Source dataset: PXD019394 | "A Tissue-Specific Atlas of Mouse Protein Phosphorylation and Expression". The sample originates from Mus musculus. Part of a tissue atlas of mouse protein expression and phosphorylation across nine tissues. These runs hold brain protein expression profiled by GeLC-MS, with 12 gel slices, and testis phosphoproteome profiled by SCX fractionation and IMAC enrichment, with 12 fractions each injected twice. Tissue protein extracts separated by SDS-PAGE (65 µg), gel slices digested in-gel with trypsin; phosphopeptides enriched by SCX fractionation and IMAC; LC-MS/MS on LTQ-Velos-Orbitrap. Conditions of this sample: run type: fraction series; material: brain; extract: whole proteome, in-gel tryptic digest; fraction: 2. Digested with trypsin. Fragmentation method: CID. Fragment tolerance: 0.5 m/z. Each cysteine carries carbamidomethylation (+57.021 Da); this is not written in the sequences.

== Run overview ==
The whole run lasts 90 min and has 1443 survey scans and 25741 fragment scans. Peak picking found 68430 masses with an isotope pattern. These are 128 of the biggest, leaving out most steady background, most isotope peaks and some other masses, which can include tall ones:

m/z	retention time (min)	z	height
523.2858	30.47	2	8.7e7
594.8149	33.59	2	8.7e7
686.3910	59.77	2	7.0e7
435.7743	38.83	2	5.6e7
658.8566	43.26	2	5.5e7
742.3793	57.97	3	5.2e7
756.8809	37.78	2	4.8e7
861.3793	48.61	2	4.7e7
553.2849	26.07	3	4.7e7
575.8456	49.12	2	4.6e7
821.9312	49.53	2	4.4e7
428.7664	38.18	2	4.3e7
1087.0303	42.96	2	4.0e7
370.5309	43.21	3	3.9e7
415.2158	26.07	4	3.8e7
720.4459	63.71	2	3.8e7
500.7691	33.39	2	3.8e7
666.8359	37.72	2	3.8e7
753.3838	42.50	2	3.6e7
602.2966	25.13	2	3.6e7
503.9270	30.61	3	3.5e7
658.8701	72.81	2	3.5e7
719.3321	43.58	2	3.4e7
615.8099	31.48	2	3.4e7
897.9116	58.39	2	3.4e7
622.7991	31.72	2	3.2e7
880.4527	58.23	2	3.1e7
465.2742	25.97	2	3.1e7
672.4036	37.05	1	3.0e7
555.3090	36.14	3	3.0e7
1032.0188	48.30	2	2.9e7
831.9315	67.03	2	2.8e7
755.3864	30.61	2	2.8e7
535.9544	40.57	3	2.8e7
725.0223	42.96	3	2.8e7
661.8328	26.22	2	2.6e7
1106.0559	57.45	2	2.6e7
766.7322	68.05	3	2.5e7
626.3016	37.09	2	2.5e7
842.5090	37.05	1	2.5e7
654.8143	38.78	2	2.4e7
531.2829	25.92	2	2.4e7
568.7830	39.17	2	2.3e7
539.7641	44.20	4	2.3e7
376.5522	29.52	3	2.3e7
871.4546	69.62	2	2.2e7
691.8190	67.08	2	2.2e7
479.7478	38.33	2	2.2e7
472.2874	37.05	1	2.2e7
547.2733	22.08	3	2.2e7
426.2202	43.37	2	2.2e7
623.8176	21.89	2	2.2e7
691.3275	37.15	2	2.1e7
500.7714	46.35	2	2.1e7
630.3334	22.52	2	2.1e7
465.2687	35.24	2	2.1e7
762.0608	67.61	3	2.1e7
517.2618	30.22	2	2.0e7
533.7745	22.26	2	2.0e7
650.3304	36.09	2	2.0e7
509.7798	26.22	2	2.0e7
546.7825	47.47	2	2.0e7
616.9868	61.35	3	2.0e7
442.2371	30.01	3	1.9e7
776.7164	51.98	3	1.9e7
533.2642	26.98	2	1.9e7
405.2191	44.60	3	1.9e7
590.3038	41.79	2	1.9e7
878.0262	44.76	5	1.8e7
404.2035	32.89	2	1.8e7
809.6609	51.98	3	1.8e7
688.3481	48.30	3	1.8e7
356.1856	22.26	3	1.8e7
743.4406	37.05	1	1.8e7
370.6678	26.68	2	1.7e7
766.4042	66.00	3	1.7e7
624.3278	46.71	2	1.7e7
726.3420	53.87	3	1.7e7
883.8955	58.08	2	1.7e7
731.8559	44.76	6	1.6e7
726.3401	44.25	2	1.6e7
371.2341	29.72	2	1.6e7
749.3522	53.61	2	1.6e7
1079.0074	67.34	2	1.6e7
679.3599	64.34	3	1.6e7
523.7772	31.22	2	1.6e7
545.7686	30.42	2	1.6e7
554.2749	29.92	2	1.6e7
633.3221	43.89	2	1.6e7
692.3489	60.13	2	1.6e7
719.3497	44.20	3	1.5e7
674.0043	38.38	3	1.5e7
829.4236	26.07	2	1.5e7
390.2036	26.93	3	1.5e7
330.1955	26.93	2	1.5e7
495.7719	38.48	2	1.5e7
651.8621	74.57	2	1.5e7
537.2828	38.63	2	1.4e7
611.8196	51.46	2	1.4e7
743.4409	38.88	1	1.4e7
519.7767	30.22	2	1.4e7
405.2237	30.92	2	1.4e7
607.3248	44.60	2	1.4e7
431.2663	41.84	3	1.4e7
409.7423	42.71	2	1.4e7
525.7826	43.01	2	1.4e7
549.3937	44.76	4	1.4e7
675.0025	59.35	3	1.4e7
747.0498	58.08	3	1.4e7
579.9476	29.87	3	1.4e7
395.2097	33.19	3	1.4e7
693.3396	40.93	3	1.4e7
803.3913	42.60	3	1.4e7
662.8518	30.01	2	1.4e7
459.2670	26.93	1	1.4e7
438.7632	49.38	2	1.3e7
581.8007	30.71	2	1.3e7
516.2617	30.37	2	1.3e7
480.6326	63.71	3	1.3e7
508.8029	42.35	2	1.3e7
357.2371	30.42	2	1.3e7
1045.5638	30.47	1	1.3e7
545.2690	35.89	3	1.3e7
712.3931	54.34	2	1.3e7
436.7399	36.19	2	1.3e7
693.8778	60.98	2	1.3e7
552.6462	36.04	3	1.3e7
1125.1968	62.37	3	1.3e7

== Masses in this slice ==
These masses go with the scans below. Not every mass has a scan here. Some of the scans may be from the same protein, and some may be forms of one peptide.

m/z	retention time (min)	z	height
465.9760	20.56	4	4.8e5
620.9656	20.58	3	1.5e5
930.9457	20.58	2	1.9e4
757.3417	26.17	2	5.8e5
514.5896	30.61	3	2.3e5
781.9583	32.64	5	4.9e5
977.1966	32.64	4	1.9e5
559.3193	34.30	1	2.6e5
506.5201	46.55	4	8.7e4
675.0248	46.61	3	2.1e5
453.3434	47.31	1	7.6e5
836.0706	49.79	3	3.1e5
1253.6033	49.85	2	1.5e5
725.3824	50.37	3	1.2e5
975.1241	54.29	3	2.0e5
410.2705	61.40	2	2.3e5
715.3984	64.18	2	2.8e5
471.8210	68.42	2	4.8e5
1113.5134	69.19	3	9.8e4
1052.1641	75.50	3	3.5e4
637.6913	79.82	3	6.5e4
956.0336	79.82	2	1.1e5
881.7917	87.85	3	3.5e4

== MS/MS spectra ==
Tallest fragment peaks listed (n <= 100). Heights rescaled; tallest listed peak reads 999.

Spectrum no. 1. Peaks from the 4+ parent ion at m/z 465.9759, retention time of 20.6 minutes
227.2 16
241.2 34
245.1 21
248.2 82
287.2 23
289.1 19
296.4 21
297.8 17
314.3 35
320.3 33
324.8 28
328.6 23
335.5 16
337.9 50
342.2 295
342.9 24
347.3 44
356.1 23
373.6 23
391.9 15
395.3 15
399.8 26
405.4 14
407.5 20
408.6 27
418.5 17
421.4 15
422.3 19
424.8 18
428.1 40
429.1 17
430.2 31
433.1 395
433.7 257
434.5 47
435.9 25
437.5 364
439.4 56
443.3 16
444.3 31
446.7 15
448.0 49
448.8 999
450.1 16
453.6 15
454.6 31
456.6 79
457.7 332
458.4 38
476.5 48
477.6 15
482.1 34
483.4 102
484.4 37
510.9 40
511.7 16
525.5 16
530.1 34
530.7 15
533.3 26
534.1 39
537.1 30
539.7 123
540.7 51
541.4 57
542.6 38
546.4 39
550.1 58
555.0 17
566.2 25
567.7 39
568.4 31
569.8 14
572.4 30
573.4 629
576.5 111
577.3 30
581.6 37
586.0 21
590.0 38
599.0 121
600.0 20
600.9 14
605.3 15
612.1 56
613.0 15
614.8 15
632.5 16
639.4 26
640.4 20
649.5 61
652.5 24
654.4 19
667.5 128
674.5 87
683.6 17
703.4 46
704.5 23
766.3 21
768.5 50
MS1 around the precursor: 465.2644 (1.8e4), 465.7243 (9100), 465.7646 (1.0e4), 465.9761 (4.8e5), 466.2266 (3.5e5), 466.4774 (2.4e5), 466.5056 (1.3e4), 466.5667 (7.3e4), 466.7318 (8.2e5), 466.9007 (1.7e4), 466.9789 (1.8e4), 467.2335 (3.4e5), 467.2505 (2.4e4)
Sequence: DEKEHAADGPQHQSLAK (firm, 99%)
Protein: A-kinase anchor protein 12 (Akap12, Q9WTQ5)
Annotated peaks: 546.4: y5 | 342.2: y6(2+) | 483.4: y9(2+) | 576.5: y11(2+) | 539.7: y15(3+) | 245.1: b2 | 448.8: b8(2+)

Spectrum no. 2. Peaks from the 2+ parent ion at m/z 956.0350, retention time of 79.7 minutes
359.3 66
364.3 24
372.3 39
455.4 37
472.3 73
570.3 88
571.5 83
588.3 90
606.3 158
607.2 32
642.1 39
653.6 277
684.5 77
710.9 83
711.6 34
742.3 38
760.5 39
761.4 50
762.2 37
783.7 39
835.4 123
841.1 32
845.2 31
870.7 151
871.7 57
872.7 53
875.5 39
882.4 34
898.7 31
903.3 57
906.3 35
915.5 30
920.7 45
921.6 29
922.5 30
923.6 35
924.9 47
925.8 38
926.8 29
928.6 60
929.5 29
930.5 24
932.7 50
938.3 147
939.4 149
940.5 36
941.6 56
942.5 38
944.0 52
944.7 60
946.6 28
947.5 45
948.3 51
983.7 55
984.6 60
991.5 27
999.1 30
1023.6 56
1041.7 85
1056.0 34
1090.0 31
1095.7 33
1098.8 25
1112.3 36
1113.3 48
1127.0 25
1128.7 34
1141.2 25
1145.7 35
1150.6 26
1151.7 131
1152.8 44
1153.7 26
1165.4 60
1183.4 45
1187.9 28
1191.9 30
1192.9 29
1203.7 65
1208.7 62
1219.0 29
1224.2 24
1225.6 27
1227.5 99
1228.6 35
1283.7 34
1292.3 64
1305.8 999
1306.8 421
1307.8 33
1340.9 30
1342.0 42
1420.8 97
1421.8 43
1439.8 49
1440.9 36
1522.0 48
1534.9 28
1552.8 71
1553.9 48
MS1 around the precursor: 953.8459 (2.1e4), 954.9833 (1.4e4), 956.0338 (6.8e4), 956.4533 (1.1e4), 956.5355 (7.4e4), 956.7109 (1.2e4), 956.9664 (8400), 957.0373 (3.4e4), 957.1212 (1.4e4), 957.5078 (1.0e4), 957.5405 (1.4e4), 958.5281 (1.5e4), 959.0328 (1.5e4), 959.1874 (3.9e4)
Sequence: ELFTDPGPAISVLVLSPR (firm, 99%)
Protein: Cullin-9 (Cul9, Q80TT8)
Annotated peaks: 359.3: y3 | 472.3: y4 | 684.5: y6 | 783.7: y7 | 870.7: y8 | 983.7: y9 | 1151.7: y11 | 1208.7: y12 | 1305.8: y13 | 653.6: y13(2+) | 1420.8: y14 | 710.9: y14(2+) | 1522.0: y15 | 835.4: y16(2+) | 606.3: b5 | 760.5: b7 | 928.6: b9 | 1041.7: b10 | 1128.7: b11 | 1227.5: b12 | 1439.8: b14 | 1552.8: b15 | 372.3: b3-H2O | 588.3: b5-H2O | 742.3: b7-H2O | 1023.6: b10-H2O | 1534.9: b15-H2O | 607.2: b5 isotope | 871.7: y8 isotope | 929.5: b9 isotope | 1152.8: y11 isotope | 1228.6: b12 isotope | 1306.8: y13 isotope | 1440.9: b14 isotope | 1553.9: b15 isotope

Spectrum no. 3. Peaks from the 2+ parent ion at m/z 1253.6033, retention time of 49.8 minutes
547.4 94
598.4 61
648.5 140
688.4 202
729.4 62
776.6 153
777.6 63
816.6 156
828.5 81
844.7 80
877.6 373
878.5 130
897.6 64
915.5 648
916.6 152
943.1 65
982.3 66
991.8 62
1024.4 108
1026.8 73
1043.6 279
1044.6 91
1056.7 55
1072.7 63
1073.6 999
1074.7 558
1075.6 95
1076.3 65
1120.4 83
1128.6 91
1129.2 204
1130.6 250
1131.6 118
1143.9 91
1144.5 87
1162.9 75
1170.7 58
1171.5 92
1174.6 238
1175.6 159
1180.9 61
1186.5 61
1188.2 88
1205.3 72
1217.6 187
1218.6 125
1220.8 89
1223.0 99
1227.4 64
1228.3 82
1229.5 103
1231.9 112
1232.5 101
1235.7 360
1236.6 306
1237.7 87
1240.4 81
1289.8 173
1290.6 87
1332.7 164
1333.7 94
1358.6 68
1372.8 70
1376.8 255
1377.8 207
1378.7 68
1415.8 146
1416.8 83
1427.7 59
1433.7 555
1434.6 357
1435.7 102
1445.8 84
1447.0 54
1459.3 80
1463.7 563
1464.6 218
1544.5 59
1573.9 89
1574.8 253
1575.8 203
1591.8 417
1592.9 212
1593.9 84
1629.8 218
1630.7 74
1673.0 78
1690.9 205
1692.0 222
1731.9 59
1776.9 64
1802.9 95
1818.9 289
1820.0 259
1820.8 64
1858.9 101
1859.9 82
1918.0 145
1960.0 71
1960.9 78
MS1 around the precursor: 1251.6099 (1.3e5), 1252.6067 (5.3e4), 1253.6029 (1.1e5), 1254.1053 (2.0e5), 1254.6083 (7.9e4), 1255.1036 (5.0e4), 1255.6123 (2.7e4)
Sequence: ADCIEVQVQSSDTPVTQTTEAVK (firm, 99%)
Protein: A-kinase anchor protein 12 (Akap12, Q9WTQ5)
Annotated peaks: 547.4: y5 | 648.5: y6 | 776.6: y7 | 877.6: y8 | 1073.6: y10 | 1174.6: y11 | 1289.8: y12 | 1376.8: y13 | 1463.7: y14 | 1591.8: y15 | 1690.9: y16 | 1818.9: y17 | 1918.0: y18 | 688.4: b6 | 915.5: b8 | 1043.6: b9 | 1130.6: b10 | 1217.6: b11 | 1332.7: b12 | 1433.7: b13 | 1629.8: b15 | 1858.9: b17 | 1960.0: b18 | 1056.7: y10-NH3 | 1358.6: y13-H2O | 1445.8: y14-H2O | 1574.8: y15-NH3 | 1673.0: y16-H2O | 897.6: b8-H2O | 777.6: y7 isotope | 878.5: y8 isotope | 916.6: b8 isotope | 1044.6: b9 isotope | 1074.7: y10 isotope | 1131.6: b10 isotope | 1175.6: y11 isotope | 1218.6: b11 isotope | 1290.6: y12 isotope | 1333.7: b12 isotope | 1377.8: y13 isotope | 1434.6: b13 isotope | 1464.6: y14 isotope | 1575.8: y15-NH3 isotope | 1592.9: y15 isotope | 1630.7: b15 isotope | 1692.0: y16 isotope | 1820.0: y17 isotope | 1859.9: b17 isotope | 1960.9: b18 isotope

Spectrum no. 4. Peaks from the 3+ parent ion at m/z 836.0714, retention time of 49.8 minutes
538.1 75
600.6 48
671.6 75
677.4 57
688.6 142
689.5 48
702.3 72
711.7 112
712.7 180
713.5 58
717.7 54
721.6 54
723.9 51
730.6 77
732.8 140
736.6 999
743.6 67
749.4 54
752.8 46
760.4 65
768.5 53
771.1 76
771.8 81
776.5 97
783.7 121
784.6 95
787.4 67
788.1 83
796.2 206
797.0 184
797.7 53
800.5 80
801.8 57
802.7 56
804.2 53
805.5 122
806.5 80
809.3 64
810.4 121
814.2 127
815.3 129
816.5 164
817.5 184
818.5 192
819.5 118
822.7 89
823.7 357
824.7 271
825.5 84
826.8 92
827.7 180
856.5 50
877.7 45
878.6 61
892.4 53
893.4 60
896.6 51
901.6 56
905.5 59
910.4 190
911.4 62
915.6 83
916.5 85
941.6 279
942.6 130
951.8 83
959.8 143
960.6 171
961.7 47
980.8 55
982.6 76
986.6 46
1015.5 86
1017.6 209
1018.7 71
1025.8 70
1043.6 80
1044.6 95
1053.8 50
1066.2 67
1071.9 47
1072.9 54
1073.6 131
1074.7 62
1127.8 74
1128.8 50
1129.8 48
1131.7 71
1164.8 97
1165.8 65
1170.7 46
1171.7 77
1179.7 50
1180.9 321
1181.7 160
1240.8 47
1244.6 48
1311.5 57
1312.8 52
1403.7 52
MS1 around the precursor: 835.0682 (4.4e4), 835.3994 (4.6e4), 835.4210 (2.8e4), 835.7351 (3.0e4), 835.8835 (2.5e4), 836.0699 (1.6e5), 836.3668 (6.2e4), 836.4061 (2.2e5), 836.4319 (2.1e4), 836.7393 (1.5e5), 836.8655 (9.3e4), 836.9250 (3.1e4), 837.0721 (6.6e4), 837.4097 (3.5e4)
Same neutral mass as scan 3, at another charge and at about the same time. Recurring here: scan 3's b8, b9, y7 and y10.
Sequence: ADCIEVQVQSSDTPVTQTTEAVK (good, 90%)
Protein: A-kinase anchor protein 12 (Akap12, Q9WTQ5)
Annotated peaks: 776.5: y7 | 1073.6: y10 | 732.8: y14(2+) | 910.4: y17(2+) | 959.8: y18(2+) | 816.5: b7 | 915.6: b8 | 1043.6: b9 | 1180.9: b22(2+) | 1074.7: y10 isotope

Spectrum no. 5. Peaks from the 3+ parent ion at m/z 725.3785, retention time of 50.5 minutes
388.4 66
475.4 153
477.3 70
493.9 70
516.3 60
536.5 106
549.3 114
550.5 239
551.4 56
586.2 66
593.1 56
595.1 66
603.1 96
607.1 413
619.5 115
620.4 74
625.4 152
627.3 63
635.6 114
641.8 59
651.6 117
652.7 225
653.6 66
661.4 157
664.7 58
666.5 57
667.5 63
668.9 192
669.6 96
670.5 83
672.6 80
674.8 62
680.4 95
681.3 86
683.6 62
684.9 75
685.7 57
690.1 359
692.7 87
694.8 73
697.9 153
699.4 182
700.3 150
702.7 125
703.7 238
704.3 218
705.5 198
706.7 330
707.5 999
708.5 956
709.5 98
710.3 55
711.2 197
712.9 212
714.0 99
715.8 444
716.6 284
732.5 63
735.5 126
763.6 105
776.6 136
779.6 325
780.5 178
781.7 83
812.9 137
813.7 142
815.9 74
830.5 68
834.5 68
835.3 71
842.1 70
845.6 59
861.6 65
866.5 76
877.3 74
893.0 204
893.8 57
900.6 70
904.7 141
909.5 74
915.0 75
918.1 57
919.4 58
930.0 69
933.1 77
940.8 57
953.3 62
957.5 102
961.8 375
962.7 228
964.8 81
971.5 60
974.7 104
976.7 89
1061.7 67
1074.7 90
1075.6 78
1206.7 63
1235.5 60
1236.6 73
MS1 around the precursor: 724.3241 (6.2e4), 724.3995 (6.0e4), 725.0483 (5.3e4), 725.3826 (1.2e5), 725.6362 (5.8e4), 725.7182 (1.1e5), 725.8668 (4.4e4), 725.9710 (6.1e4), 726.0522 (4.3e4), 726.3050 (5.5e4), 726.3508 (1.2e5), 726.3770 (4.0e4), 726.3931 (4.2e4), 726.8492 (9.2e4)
Sequence: HIDQ(+0.98)QIHGGLLGGAAGVGM(+15.99)LGR (speculative, 35%); or HIDQQIHGGLLGGAAGVGM(+15.99)LGR via the M+1 peak (speculative, 30%); or HIDQQ(+0.98)IHGGLLGGAAGVGM(+15.99)LGR (speculative, 25%)
Protein: Cullin-9 (Cul9, Q80TT8)
Annotated peaks, taking the likeliest candidate: 549.3: y5 | 1074.7: y12 | 651.6: y15(2+) | 607.1: b11(2+) | 735.5: b15(2+) | 813.7: b17(2+) | 842.1: b18(2+) | 830.5: y9-NH3 | 477.3: b4-H2O | 776.6: y17(2+) or y8 | 1075.6: y12 isotope

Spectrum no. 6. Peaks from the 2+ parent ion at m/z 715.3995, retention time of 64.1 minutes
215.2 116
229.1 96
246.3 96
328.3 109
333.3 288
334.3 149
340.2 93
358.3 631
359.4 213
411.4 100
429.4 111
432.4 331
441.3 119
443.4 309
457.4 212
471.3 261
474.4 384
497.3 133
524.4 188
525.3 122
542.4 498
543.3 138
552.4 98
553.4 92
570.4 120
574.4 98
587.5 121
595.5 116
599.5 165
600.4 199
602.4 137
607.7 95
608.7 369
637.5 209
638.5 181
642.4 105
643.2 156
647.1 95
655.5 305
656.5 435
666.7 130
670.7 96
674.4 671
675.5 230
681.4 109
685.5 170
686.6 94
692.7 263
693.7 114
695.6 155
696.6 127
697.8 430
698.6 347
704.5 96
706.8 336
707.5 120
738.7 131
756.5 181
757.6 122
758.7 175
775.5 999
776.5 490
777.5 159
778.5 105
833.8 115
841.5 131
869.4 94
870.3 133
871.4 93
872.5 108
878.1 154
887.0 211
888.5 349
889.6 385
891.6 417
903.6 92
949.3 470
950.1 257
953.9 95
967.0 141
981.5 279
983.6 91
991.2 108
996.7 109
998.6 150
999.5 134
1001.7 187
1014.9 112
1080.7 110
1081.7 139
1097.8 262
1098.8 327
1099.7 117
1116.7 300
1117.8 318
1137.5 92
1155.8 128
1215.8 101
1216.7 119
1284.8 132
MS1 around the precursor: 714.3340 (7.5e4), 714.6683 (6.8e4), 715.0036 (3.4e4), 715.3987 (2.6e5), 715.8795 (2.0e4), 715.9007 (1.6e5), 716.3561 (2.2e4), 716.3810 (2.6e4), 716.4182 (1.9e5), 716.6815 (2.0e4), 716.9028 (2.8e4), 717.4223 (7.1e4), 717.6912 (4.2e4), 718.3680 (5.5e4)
Sequence: TLVDLLTNQVGEK (firm, 99%)
Protein: Cullin-9 (Cul9, Q80TT8)
Annotated peaks: 333.3: y3 | 432.4: y4 | 674.4: y6 | 775.5: y7 | 888.5: y8 | 1001.7: y9 | 1116.7: y10 | 1215.8: y11 | 608.7: y11(2+) | 215.2: b2 | 429.4: b4 | 542.4: b5 | 655.5: b6 | 756.5: b7 | 998.6: b9 | 1097.8: b10 | 983.6: y9-H2O | 411.4: b4-H2O | 524.4: b5-H2O | 637.5: b6-H2O | 706.8: parent-H2O(2+) | 543.3: b5 isotope | 675.5: y6 isotope | 776.5: y7 isotope

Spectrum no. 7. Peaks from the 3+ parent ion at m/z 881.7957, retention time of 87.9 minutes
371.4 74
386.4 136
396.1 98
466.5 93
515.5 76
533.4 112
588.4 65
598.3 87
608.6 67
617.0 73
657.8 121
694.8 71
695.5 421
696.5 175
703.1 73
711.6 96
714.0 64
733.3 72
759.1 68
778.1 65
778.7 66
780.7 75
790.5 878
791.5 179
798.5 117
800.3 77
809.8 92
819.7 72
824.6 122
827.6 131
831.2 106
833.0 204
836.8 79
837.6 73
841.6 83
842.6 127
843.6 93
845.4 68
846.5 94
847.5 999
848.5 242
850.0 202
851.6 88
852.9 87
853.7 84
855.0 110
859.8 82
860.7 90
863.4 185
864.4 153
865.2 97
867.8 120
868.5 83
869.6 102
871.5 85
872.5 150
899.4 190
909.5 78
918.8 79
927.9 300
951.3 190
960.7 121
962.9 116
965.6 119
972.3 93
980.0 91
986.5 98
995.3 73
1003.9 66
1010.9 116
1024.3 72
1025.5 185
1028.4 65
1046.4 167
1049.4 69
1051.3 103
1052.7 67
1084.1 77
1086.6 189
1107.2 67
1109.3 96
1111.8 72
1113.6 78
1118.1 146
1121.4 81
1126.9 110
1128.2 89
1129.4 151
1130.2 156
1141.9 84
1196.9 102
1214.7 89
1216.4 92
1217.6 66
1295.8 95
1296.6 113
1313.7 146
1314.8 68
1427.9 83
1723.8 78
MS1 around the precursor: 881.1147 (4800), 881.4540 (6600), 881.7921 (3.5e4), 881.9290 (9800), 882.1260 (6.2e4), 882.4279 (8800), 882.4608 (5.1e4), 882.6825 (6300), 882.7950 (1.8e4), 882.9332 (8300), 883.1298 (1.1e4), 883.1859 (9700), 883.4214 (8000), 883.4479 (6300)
Sequence: LLSLGSSWLEGAVLEQIGPCFPNR (good, 90%)
Protein: Cullin-9 (Cul9, Q80TT8)
Annotated peaks: 386.4: y3 | 533.4: y4 | 790.5: y6 | 396.1: y6(2+) | 847.5: y7 | 960.7: y8 | 1109.3: y20(2+) | 1086.6: b10 | 1214.7: b12 | 657.8: b13(2+) | 714.0: b14(2+) | 778.7: b15(2+) | 842.6: b16(2+) | 899.4: b17(2+) | 927.9: b18(2+) | 1295.8: b13-H2O | 918.8: b18-H2O(2+) | 1313.7: b13 or y11-NH3 | 791.5: y6 isotope | 848.5: y7 isotope

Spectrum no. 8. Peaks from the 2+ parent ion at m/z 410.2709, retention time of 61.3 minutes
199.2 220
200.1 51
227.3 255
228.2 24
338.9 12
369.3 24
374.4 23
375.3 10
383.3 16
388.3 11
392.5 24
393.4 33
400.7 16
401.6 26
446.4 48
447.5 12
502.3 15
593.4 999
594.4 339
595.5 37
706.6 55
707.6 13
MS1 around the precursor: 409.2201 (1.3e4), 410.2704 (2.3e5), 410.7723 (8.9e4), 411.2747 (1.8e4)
Sequence: LLFSLVK (fair, 70%)
Protein: Cullin-9 (Cul9, Q80TT8) (or a close relative), if the peptide is right
Annotated peaks: 446.4: y4 | 593.4: y5 | 706.6: y6 | 227.3: b2 | 374.4: b3 | 199.2: a2 | 401.6: parent-H2O(2+) | 447.5: y4 isotope | 594.4: y5 isotope | 707.6: y6 isotope

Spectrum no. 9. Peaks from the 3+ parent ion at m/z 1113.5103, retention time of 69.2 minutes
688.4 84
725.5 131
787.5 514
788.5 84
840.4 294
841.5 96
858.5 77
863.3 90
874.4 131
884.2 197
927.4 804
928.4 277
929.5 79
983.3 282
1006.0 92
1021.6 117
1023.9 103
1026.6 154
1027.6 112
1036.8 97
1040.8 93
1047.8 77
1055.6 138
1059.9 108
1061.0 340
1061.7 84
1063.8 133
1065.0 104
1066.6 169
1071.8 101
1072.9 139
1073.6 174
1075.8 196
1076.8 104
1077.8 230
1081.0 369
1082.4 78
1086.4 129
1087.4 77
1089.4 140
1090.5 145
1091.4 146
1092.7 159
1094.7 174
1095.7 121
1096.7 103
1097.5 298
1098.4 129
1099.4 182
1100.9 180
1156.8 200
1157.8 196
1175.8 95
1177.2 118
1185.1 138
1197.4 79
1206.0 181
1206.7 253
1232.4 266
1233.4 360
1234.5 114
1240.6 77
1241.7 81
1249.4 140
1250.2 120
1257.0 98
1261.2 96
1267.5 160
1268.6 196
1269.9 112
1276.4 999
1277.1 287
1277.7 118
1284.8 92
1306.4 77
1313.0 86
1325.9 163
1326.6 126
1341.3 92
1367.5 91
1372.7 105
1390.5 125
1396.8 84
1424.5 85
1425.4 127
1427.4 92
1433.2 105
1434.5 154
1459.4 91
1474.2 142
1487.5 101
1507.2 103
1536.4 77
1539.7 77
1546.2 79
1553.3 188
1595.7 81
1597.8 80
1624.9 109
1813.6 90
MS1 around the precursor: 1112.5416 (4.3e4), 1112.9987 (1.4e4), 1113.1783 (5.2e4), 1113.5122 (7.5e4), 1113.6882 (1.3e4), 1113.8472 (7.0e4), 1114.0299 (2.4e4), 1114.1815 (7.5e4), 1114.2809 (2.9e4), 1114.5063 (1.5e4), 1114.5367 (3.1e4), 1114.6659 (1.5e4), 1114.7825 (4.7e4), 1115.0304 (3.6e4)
Sequence: DESDLQVSPQ(+0.98)DGTLSAVAQEGLAVSDSSEGMSK (tentative, 40%); or DESDLQVSPQDGTLSAVAQ(+0.98)EGLAVSDSSEGMSK (speculative, 30%); or DESDLQVSPQDGTLSAVAQEGLAVSDSSEGMSK via the M+1 peak (speculative, 20%)
Either deamidation, or the instrument picked a heavier isotope.
Protein: A-kinase anchor protein 12 (Akap12, Q9WTQ5)
Annotated peaks, taking the likeliest candidate: 725.5: y7 | 840.4: y8 | 927.4: y9 | 1026.6: y10 | 1097.5: y11 | 1396.8: y14 | 1595.7: y16 | 1233.4: y25(2+) | 1276.4: y26(2+) | 688.4: b6 | 787.5: b7 | 874.4: b8 | 1036.8: b20(2+) | 1206.7: b24(2+) | 1250.2: b25(2+) | 1459.4: b29(2+) | 1553.3: b31(2+) | 1082.4: b10-H2O | 788.5: b7 isotope | 841.5: y8 isotope | 928.4: y9 isotope | 1027.6: y10 isotope | 1098.4: y11 isotope

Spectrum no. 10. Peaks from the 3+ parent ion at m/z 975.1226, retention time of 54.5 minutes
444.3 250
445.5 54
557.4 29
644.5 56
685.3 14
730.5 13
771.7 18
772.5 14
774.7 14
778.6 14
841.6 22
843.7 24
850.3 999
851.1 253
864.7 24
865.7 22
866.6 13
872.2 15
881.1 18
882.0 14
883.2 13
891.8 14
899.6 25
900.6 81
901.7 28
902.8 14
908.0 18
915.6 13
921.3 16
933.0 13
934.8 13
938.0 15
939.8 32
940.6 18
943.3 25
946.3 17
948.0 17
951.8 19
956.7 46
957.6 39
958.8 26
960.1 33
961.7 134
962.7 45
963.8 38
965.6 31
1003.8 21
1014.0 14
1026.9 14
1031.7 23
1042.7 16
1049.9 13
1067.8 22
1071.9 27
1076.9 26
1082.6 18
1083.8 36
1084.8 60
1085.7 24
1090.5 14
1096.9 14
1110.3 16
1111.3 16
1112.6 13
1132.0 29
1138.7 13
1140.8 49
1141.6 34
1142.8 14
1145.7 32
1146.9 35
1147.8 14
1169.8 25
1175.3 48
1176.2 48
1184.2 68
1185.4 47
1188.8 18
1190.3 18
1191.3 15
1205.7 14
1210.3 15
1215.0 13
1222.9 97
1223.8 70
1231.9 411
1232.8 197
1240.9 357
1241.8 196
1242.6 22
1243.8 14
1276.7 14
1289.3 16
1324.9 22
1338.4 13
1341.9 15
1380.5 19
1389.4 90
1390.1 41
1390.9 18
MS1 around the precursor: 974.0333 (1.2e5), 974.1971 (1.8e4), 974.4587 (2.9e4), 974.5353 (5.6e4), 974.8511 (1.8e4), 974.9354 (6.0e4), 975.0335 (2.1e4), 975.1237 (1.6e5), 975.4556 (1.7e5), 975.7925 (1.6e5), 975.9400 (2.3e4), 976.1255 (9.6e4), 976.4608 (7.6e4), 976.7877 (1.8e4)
Sequence: KVE(+14.02)ETVATSEMDESLECAGAQSLPAEK (speculative, 20%); or KVEE(+14.02)TVATSEMDESLECAGAQSLPAEK (speculative, 20%); or K(+14.02)VEETVATSEMDESLECAGAQSLPAEK (speculative, 20%); or KVEETVATSEMD(+14.02)ESLECAGAQSLPAEK (speculative, 15%)
The doubt is over which residue is modified.
Protein: A-kinase anchor protein 12 (Akap12, Q9WTQ5), if the peptide is right
Annotated peaks, taking the likeliest candidate: 444.3: y4 | 557.4: y5 | 644.5: y6 | 843.7: y8 | 900.6: y9 | 1140.8: b21(2+) | 1184.2: b22(2+) | 1240.9: b23(2+) | 1324.9: b25(2+) | 1231.9: b23-H2O(2+) | 1389.4: b26(2+) or y26-H2O(2+) | 445.5: y4 isotope | 901.7: y9 isotope

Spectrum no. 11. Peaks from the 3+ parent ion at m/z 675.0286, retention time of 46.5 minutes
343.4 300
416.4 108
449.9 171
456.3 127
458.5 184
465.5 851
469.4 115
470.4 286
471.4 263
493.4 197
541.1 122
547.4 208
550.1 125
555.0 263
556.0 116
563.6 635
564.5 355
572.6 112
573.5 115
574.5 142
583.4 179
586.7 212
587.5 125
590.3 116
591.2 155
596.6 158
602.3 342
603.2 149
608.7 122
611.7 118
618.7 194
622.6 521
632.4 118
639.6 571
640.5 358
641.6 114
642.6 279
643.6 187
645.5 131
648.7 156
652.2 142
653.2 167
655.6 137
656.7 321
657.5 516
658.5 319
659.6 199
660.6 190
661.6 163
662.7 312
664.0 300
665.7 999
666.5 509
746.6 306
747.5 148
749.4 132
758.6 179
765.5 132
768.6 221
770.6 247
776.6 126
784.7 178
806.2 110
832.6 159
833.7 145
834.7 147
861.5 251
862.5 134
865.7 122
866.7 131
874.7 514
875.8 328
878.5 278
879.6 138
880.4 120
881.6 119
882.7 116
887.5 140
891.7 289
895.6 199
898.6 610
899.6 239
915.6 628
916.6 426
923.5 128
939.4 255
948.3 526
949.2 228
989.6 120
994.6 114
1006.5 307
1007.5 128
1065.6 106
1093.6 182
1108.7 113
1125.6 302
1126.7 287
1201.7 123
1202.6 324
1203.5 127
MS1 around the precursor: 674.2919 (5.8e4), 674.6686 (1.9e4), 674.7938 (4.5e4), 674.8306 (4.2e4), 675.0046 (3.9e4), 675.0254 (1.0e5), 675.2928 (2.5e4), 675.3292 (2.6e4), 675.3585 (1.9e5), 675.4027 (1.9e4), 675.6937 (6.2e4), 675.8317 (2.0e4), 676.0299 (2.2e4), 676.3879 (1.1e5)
Sequence: KLDVGEQQPIFQNLHEK (good, 90%)
Protein: Cullin-9 (Cul9, Q80TT8)
Annotated peaks: 768.6: y6 | 915.6: y7 | 1125.6: y9 | 563.6: y9(2+) | 784.7: y13(2+) | 891.7: y15(2+) | 948.3: y16(2+) | 456.3: b4 | 642.6: b6 | 770.6: b7 | 898.6: b8 | 449.9: b8(2+) | 1108.7: b10 | 749.4: b13(2+) | 806.2: b14(2+) | 874.7: b15(2+) | 899.6: b8 isotope | 916.6: y7 isotope

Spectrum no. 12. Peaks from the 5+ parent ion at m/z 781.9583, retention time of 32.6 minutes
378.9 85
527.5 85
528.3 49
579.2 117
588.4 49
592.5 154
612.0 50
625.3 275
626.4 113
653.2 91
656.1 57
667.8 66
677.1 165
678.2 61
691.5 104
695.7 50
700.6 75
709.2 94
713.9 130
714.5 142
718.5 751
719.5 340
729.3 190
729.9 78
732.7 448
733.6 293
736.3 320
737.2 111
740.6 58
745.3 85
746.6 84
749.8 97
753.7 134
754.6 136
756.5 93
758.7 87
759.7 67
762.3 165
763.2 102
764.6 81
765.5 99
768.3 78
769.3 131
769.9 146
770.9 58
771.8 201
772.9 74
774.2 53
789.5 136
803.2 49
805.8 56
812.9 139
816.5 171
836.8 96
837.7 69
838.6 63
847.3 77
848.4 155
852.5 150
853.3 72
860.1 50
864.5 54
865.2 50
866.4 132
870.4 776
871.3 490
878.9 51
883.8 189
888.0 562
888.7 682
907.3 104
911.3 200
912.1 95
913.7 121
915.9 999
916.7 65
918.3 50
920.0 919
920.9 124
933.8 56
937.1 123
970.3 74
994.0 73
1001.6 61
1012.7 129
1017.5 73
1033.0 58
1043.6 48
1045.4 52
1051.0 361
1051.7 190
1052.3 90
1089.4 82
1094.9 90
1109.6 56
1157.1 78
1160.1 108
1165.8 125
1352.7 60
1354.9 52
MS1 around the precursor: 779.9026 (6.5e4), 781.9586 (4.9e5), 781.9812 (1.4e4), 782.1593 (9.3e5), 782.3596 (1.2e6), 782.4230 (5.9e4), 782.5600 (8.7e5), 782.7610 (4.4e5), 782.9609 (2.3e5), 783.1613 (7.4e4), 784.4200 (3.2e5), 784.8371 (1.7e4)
Sequence: TEQASEEHEQETAAPEHEGTHPKPVLTADMPHSER (firm, 99%)
Protein: A-kinase anchor protein 12 (Akap12, Q9WTQ5)
Annotated peaks: 625.3: y5 | 756.5: y6 | 378.9: y6(2+) | 1043.6: y9 | 1352.7: y12 | 677.1: y12(2+) | 937.1: y17(2+) | 1001.6: y18(2+) | 713.9: y19(3+) | 812.9: y22(3+) | 870.4: y24(3+) | 1017.5: b18(2+) | 1012.7: b28(3+) | 1051.0: b29(3+) | 789.5: y14(2+) or y21(3+) | 626.4: y5 isotope

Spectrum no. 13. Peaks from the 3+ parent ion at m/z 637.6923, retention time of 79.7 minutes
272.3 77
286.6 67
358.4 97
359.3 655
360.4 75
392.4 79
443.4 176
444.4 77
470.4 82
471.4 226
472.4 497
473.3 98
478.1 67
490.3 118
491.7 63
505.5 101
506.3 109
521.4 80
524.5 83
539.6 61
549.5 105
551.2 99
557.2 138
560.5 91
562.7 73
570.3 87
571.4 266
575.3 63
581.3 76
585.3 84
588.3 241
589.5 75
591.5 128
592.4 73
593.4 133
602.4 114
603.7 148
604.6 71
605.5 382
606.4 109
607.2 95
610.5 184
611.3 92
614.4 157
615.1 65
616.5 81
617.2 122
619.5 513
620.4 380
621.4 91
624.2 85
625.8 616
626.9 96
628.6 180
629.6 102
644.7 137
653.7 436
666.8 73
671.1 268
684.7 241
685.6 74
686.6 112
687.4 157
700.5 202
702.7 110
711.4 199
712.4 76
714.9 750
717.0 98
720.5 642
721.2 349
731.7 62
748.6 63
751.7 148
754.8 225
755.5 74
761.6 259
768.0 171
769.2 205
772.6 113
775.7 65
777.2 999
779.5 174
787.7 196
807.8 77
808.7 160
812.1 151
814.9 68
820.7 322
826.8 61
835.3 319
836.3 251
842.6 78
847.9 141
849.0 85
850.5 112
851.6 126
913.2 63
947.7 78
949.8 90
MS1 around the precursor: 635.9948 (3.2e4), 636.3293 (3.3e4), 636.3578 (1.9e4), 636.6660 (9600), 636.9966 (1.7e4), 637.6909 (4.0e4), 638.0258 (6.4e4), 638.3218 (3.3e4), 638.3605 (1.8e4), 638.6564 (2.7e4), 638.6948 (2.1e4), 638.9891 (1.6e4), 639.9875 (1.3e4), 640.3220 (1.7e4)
The same neutral mass as scan 2, at another charge and at about the same time. Recurring here: scan 2's y3, y4, y6, y13(2+) and y16(2+).
Sequence: ELFTDPGPAISVLVLSPR (firm, 99%)
Protein: Cullin-9 (Cul9, Q80TT8)
Annotated peaks: 272.3: y2 | 359.3: y3 | 472.4: y4 | 571.4: y5 | 684.7: y6 | 392.4: y7(2+) | 653.7: y13(2+) | 761.6: y15(2+) | 835.3: y16(2+) | 521.4: b10(2+) | 614.4: b12(2+) | 671.1: b13(2+) | 720.5: b14(2+) | 777.2: b15(2+) | 820.7: b16(2+) | 360.4: y3 isotope | 685.6: y6 isotope

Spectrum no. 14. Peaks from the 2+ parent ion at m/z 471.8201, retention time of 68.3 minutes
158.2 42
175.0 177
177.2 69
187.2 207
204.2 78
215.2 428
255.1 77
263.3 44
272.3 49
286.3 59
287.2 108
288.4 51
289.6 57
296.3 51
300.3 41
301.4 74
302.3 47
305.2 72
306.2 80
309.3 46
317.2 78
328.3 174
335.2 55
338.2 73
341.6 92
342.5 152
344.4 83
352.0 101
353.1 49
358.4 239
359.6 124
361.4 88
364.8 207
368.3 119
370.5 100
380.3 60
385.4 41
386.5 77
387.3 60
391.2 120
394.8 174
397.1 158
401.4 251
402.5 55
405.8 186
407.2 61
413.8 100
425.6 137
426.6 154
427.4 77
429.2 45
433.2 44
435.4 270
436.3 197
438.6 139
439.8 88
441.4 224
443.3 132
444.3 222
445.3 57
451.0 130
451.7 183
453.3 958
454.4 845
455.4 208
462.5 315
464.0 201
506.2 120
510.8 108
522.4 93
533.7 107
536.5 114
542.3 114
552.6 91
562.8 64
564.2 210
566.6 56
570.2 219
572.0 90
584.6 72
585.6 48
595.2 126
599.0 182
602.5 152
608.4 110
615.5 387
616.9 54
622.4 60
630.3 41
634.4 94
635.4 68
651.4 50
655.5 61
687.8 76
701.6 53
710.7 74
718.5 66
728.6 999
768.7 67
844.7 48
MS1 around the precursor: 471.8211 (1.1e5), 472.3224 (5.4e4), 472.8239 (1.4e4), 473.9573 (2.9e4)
Sequence: TLLLTILR (firm, 98%)
Protein: Cullin-9 (Cul9, Q80TT8)
Annotated peaks: 175.0: y1 | 401.4: y3 | 615.5: y5 | 728.6: y6 | 364.8: y6(2+) | 215.2: b2 | 328.3: b3 | 441.4: b4 | 542.3: b5 | 655.5: b6 | 768.7: b7 | 158.2: y1-NH3 | 187.2: a2 | 300.3: a3 | 462.5: parent-H2O(2+) | 402.5: y3 isotope

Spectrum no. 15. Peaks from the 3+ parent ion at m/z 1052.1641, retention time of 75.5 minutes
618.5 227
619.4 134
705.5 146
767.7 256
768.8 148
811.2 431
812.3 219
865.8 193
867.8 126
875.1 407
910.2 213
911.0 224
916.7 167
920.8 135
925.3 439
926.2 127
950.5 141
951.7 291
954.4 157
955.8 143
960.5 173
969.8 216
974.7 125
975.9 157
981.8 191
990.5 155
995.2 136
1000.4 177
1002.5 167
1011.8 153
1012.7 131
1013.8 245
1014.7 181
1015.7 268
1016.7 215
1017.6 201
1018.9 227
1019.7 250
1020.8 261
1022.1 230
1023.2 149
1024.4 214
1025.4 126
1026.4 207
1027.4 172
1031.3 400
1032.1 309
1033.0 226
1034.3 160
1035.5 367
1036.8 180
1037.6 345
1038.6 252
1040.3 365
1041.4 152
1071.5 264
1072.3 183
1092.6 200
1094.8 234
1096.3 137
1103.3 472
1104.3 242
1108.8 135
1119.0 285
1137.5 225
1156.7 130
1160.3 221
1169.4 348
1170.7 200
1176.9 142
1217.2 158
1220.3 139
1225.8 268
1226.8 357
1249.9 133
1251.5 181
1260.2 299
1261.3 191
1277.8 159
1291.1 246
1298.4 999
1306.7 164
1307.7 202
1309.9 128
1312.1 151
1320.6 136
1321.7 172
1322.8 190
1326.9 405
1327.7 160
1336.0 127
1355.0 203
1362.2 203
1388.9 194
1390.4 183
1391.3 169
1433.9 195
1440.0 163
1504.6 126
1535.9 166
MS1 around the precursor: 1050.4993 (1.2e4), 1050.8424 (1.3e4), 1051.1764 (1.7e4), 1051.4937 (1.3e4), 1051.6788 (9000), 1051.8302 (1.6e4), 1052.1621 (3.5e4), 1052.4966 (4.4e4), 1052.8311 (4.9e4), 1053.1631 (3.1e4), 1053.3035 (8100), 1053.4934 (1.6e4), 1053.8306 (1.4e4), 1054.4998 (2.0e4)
Sequence: YLCVTSLLDQLNNSPESGAGDQSSPCLTK (firm, 99%)
Protein: Cullin-9 (Cul9, Q80TT8)
Annotated peaks: 618.5: y5 | 705.5: y6 | 1035.5: y9 | 1092.6: y10 | 1307.7: y13 | 867.8: y17(2+) | 925.3: y18(2+) | 1103.3: y21(2+) | 950.5: b8 | 1306.7: b11 | 1225.8: b23(2+) | 811.2: y16(2+) or b14(2+)

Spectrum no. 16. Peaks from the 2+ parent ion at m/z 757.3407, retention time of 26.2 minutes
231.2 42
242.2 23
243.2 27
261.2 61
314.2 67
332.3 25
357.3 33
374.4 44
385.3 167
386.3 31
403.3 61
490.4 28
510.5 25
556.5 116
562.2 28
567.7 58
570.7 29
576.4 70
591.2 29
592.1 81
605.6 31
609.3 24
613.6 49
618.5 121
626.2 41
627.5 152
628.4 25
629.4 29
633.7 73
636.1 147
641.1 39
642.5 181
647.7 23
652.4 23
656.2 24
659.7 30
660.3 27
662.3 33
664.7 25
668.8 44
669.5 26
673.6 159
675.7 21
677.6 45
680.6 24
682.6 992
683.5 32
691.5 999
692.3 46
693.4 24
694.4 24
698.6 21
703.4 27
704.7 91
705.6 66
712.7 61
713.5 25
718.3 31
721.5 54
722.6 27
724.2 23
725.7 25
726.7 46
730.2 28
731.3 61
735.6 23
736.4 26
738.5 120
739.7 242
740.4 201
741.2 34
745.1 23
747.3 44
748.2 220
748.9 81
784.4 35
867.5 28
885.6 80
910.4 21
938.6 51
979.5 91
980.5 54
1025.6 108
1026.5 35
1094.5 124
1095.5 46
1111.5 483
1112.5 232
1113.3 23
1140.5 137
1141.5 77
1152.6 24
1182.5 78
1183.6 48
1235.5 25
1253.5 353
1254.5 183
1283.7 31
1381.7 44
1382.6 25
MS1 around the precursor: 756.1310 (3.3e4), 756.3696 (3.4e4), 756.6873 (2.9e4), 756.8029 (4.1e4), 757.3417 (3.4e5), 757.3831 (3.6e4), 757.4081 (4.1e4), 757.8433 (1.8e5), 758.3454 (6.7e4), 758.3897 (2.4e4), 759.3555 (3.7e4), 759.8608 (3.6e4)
Sequence: TETAPETHASDLQN (firm, 99%)
Protein: A-kinase anchor protein 12 (Akap12, Q9WTQ5)
Annotated peaks: 261.2: y2 | 374.4: y3 | 576.4: y5 | 784.4: y7 | 885.6: y8 | 1111.5: y10 | 556.5: y10(2+) | 1182.5: y11 | 592.1: y11(2+) | 1283.7: y12 | 642.5: y12(2+) | 231.2: b2 | 332.3: b3 | 403.3: b4 | 730.2: b7 | 938.6: b9 | 1025.6: b10 | 1140.5: b11 | 1253.5: b12 | 627.5: b12(2+) | 1381.7: b13 | 691.5: b13(2+) | 243.2: y2-H2O | 357.3: y3-NH3 | 1094.5: y10-NH3 | 314.2: b3-H2O | 385.3: b4-H2O | 1235.5: b12-H2O | 618.5: b12-H2O(2+) | 682.6: b13-H2O(2+) | 748.2: parent-H2O(2+) | 386.3: b4-H2O isotope | 1026.5: b10 isotope | 1095.5: y10-NH3 isotope | 1112.5: y10 isotope | 1141.5: b11 isotope | 1183.6: y11 isotope | 1254.5: b12 isotope | 1382.6: b13 isotope

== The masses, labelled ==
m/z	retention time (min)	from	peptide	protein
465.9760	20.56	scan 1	DEKEHAADGPQHQSLAK	Akap12
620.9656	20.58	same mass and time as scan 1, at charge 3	DEKEHAADGPQHQSLAK	Akap12
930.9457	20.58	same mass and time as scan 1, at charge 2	DEKEHAADGPQHQSLAK	Akap12
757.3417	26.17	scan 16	TETAPETHASDLQN	Akap12
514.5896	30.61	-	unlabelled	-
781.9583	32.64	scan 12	TEQASEEHEQETAAPEHEGTHPKPVLTADMPHSER	Akap12
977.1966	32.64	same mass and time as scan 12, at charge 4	TEQASEEHEQETAAPEHEGTHPKPVLTADMPHSER	Akap12
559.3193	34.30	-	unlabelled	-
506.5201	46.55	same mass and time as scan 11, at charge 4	KLDVGEQQPIFQNLHEK	Cul9
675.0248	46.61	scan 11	KLDVGEQQPIFQNLHEK	Cul9
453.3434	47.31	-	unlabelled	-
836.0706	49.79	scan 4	ADCIEVQVQSSDTPVTQTTEAVK	Akap12
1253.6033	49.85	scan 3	ADCIEVQVQSSDTPVTQTTEAVK	Akap12
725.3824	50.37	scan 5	HIDQ(+0.98)QIHGGLLGGAAGVGM(+15.99)LGR (modification uncertain)	Cul9
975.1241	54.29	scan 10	KVE(+14.02)ETVATSEMDESLECAGAQSLPAEK (only a guess)	Akap12, if the peptide is right
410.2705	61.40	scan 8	LLFSLVK (uncertain)	Cul9 (or a close relative), if the peptide is right
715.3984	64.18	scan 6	TLVDLLTNQVGEK	Cul9
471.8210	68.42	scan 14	TLLLTILR	Cul9
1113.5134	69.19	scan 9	DESDLQVSPQ(+0.98)DGTLSAVAQEGLAVSDSSEGMSK (uncertain)	Akap12
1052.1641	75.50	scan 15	YLCVTSLLDQLNNSPESGAGDQSSPCLTK	Cul9
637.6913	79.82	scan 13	ELFTDPGPAISVLVLSPR	Cul9
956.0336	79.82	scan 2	ELFTDPGPAISVLVLSPR	Cul9
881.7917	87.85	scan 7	LLSLGSSWLEGAVLEQIGPCFPNR	Cul9

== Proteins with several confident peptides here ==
- Scans 1, 3, 4, 9, 12 and 16: 5 peptides of A-kinase anchor protein 12 (Akap12, Q9WTQ5). These scans cover residues 1311-1345, 1364-1386, 1524-1537, 1556-1588 and 1616-1632 of its 1684 residues. Scan 10 may belong here too.
- Scans 2, 5, 6, 7, 11, 13, 14 and 15: 7 peptides of Cullin-9 (Cul9, Q80TT8). These scans cover residues 263-291, 510-526, 735-747, 1012-1019, 1556-1577, 1609-1632 and 1689-1706 of its 2530 residues. Scan 8 may belong here too.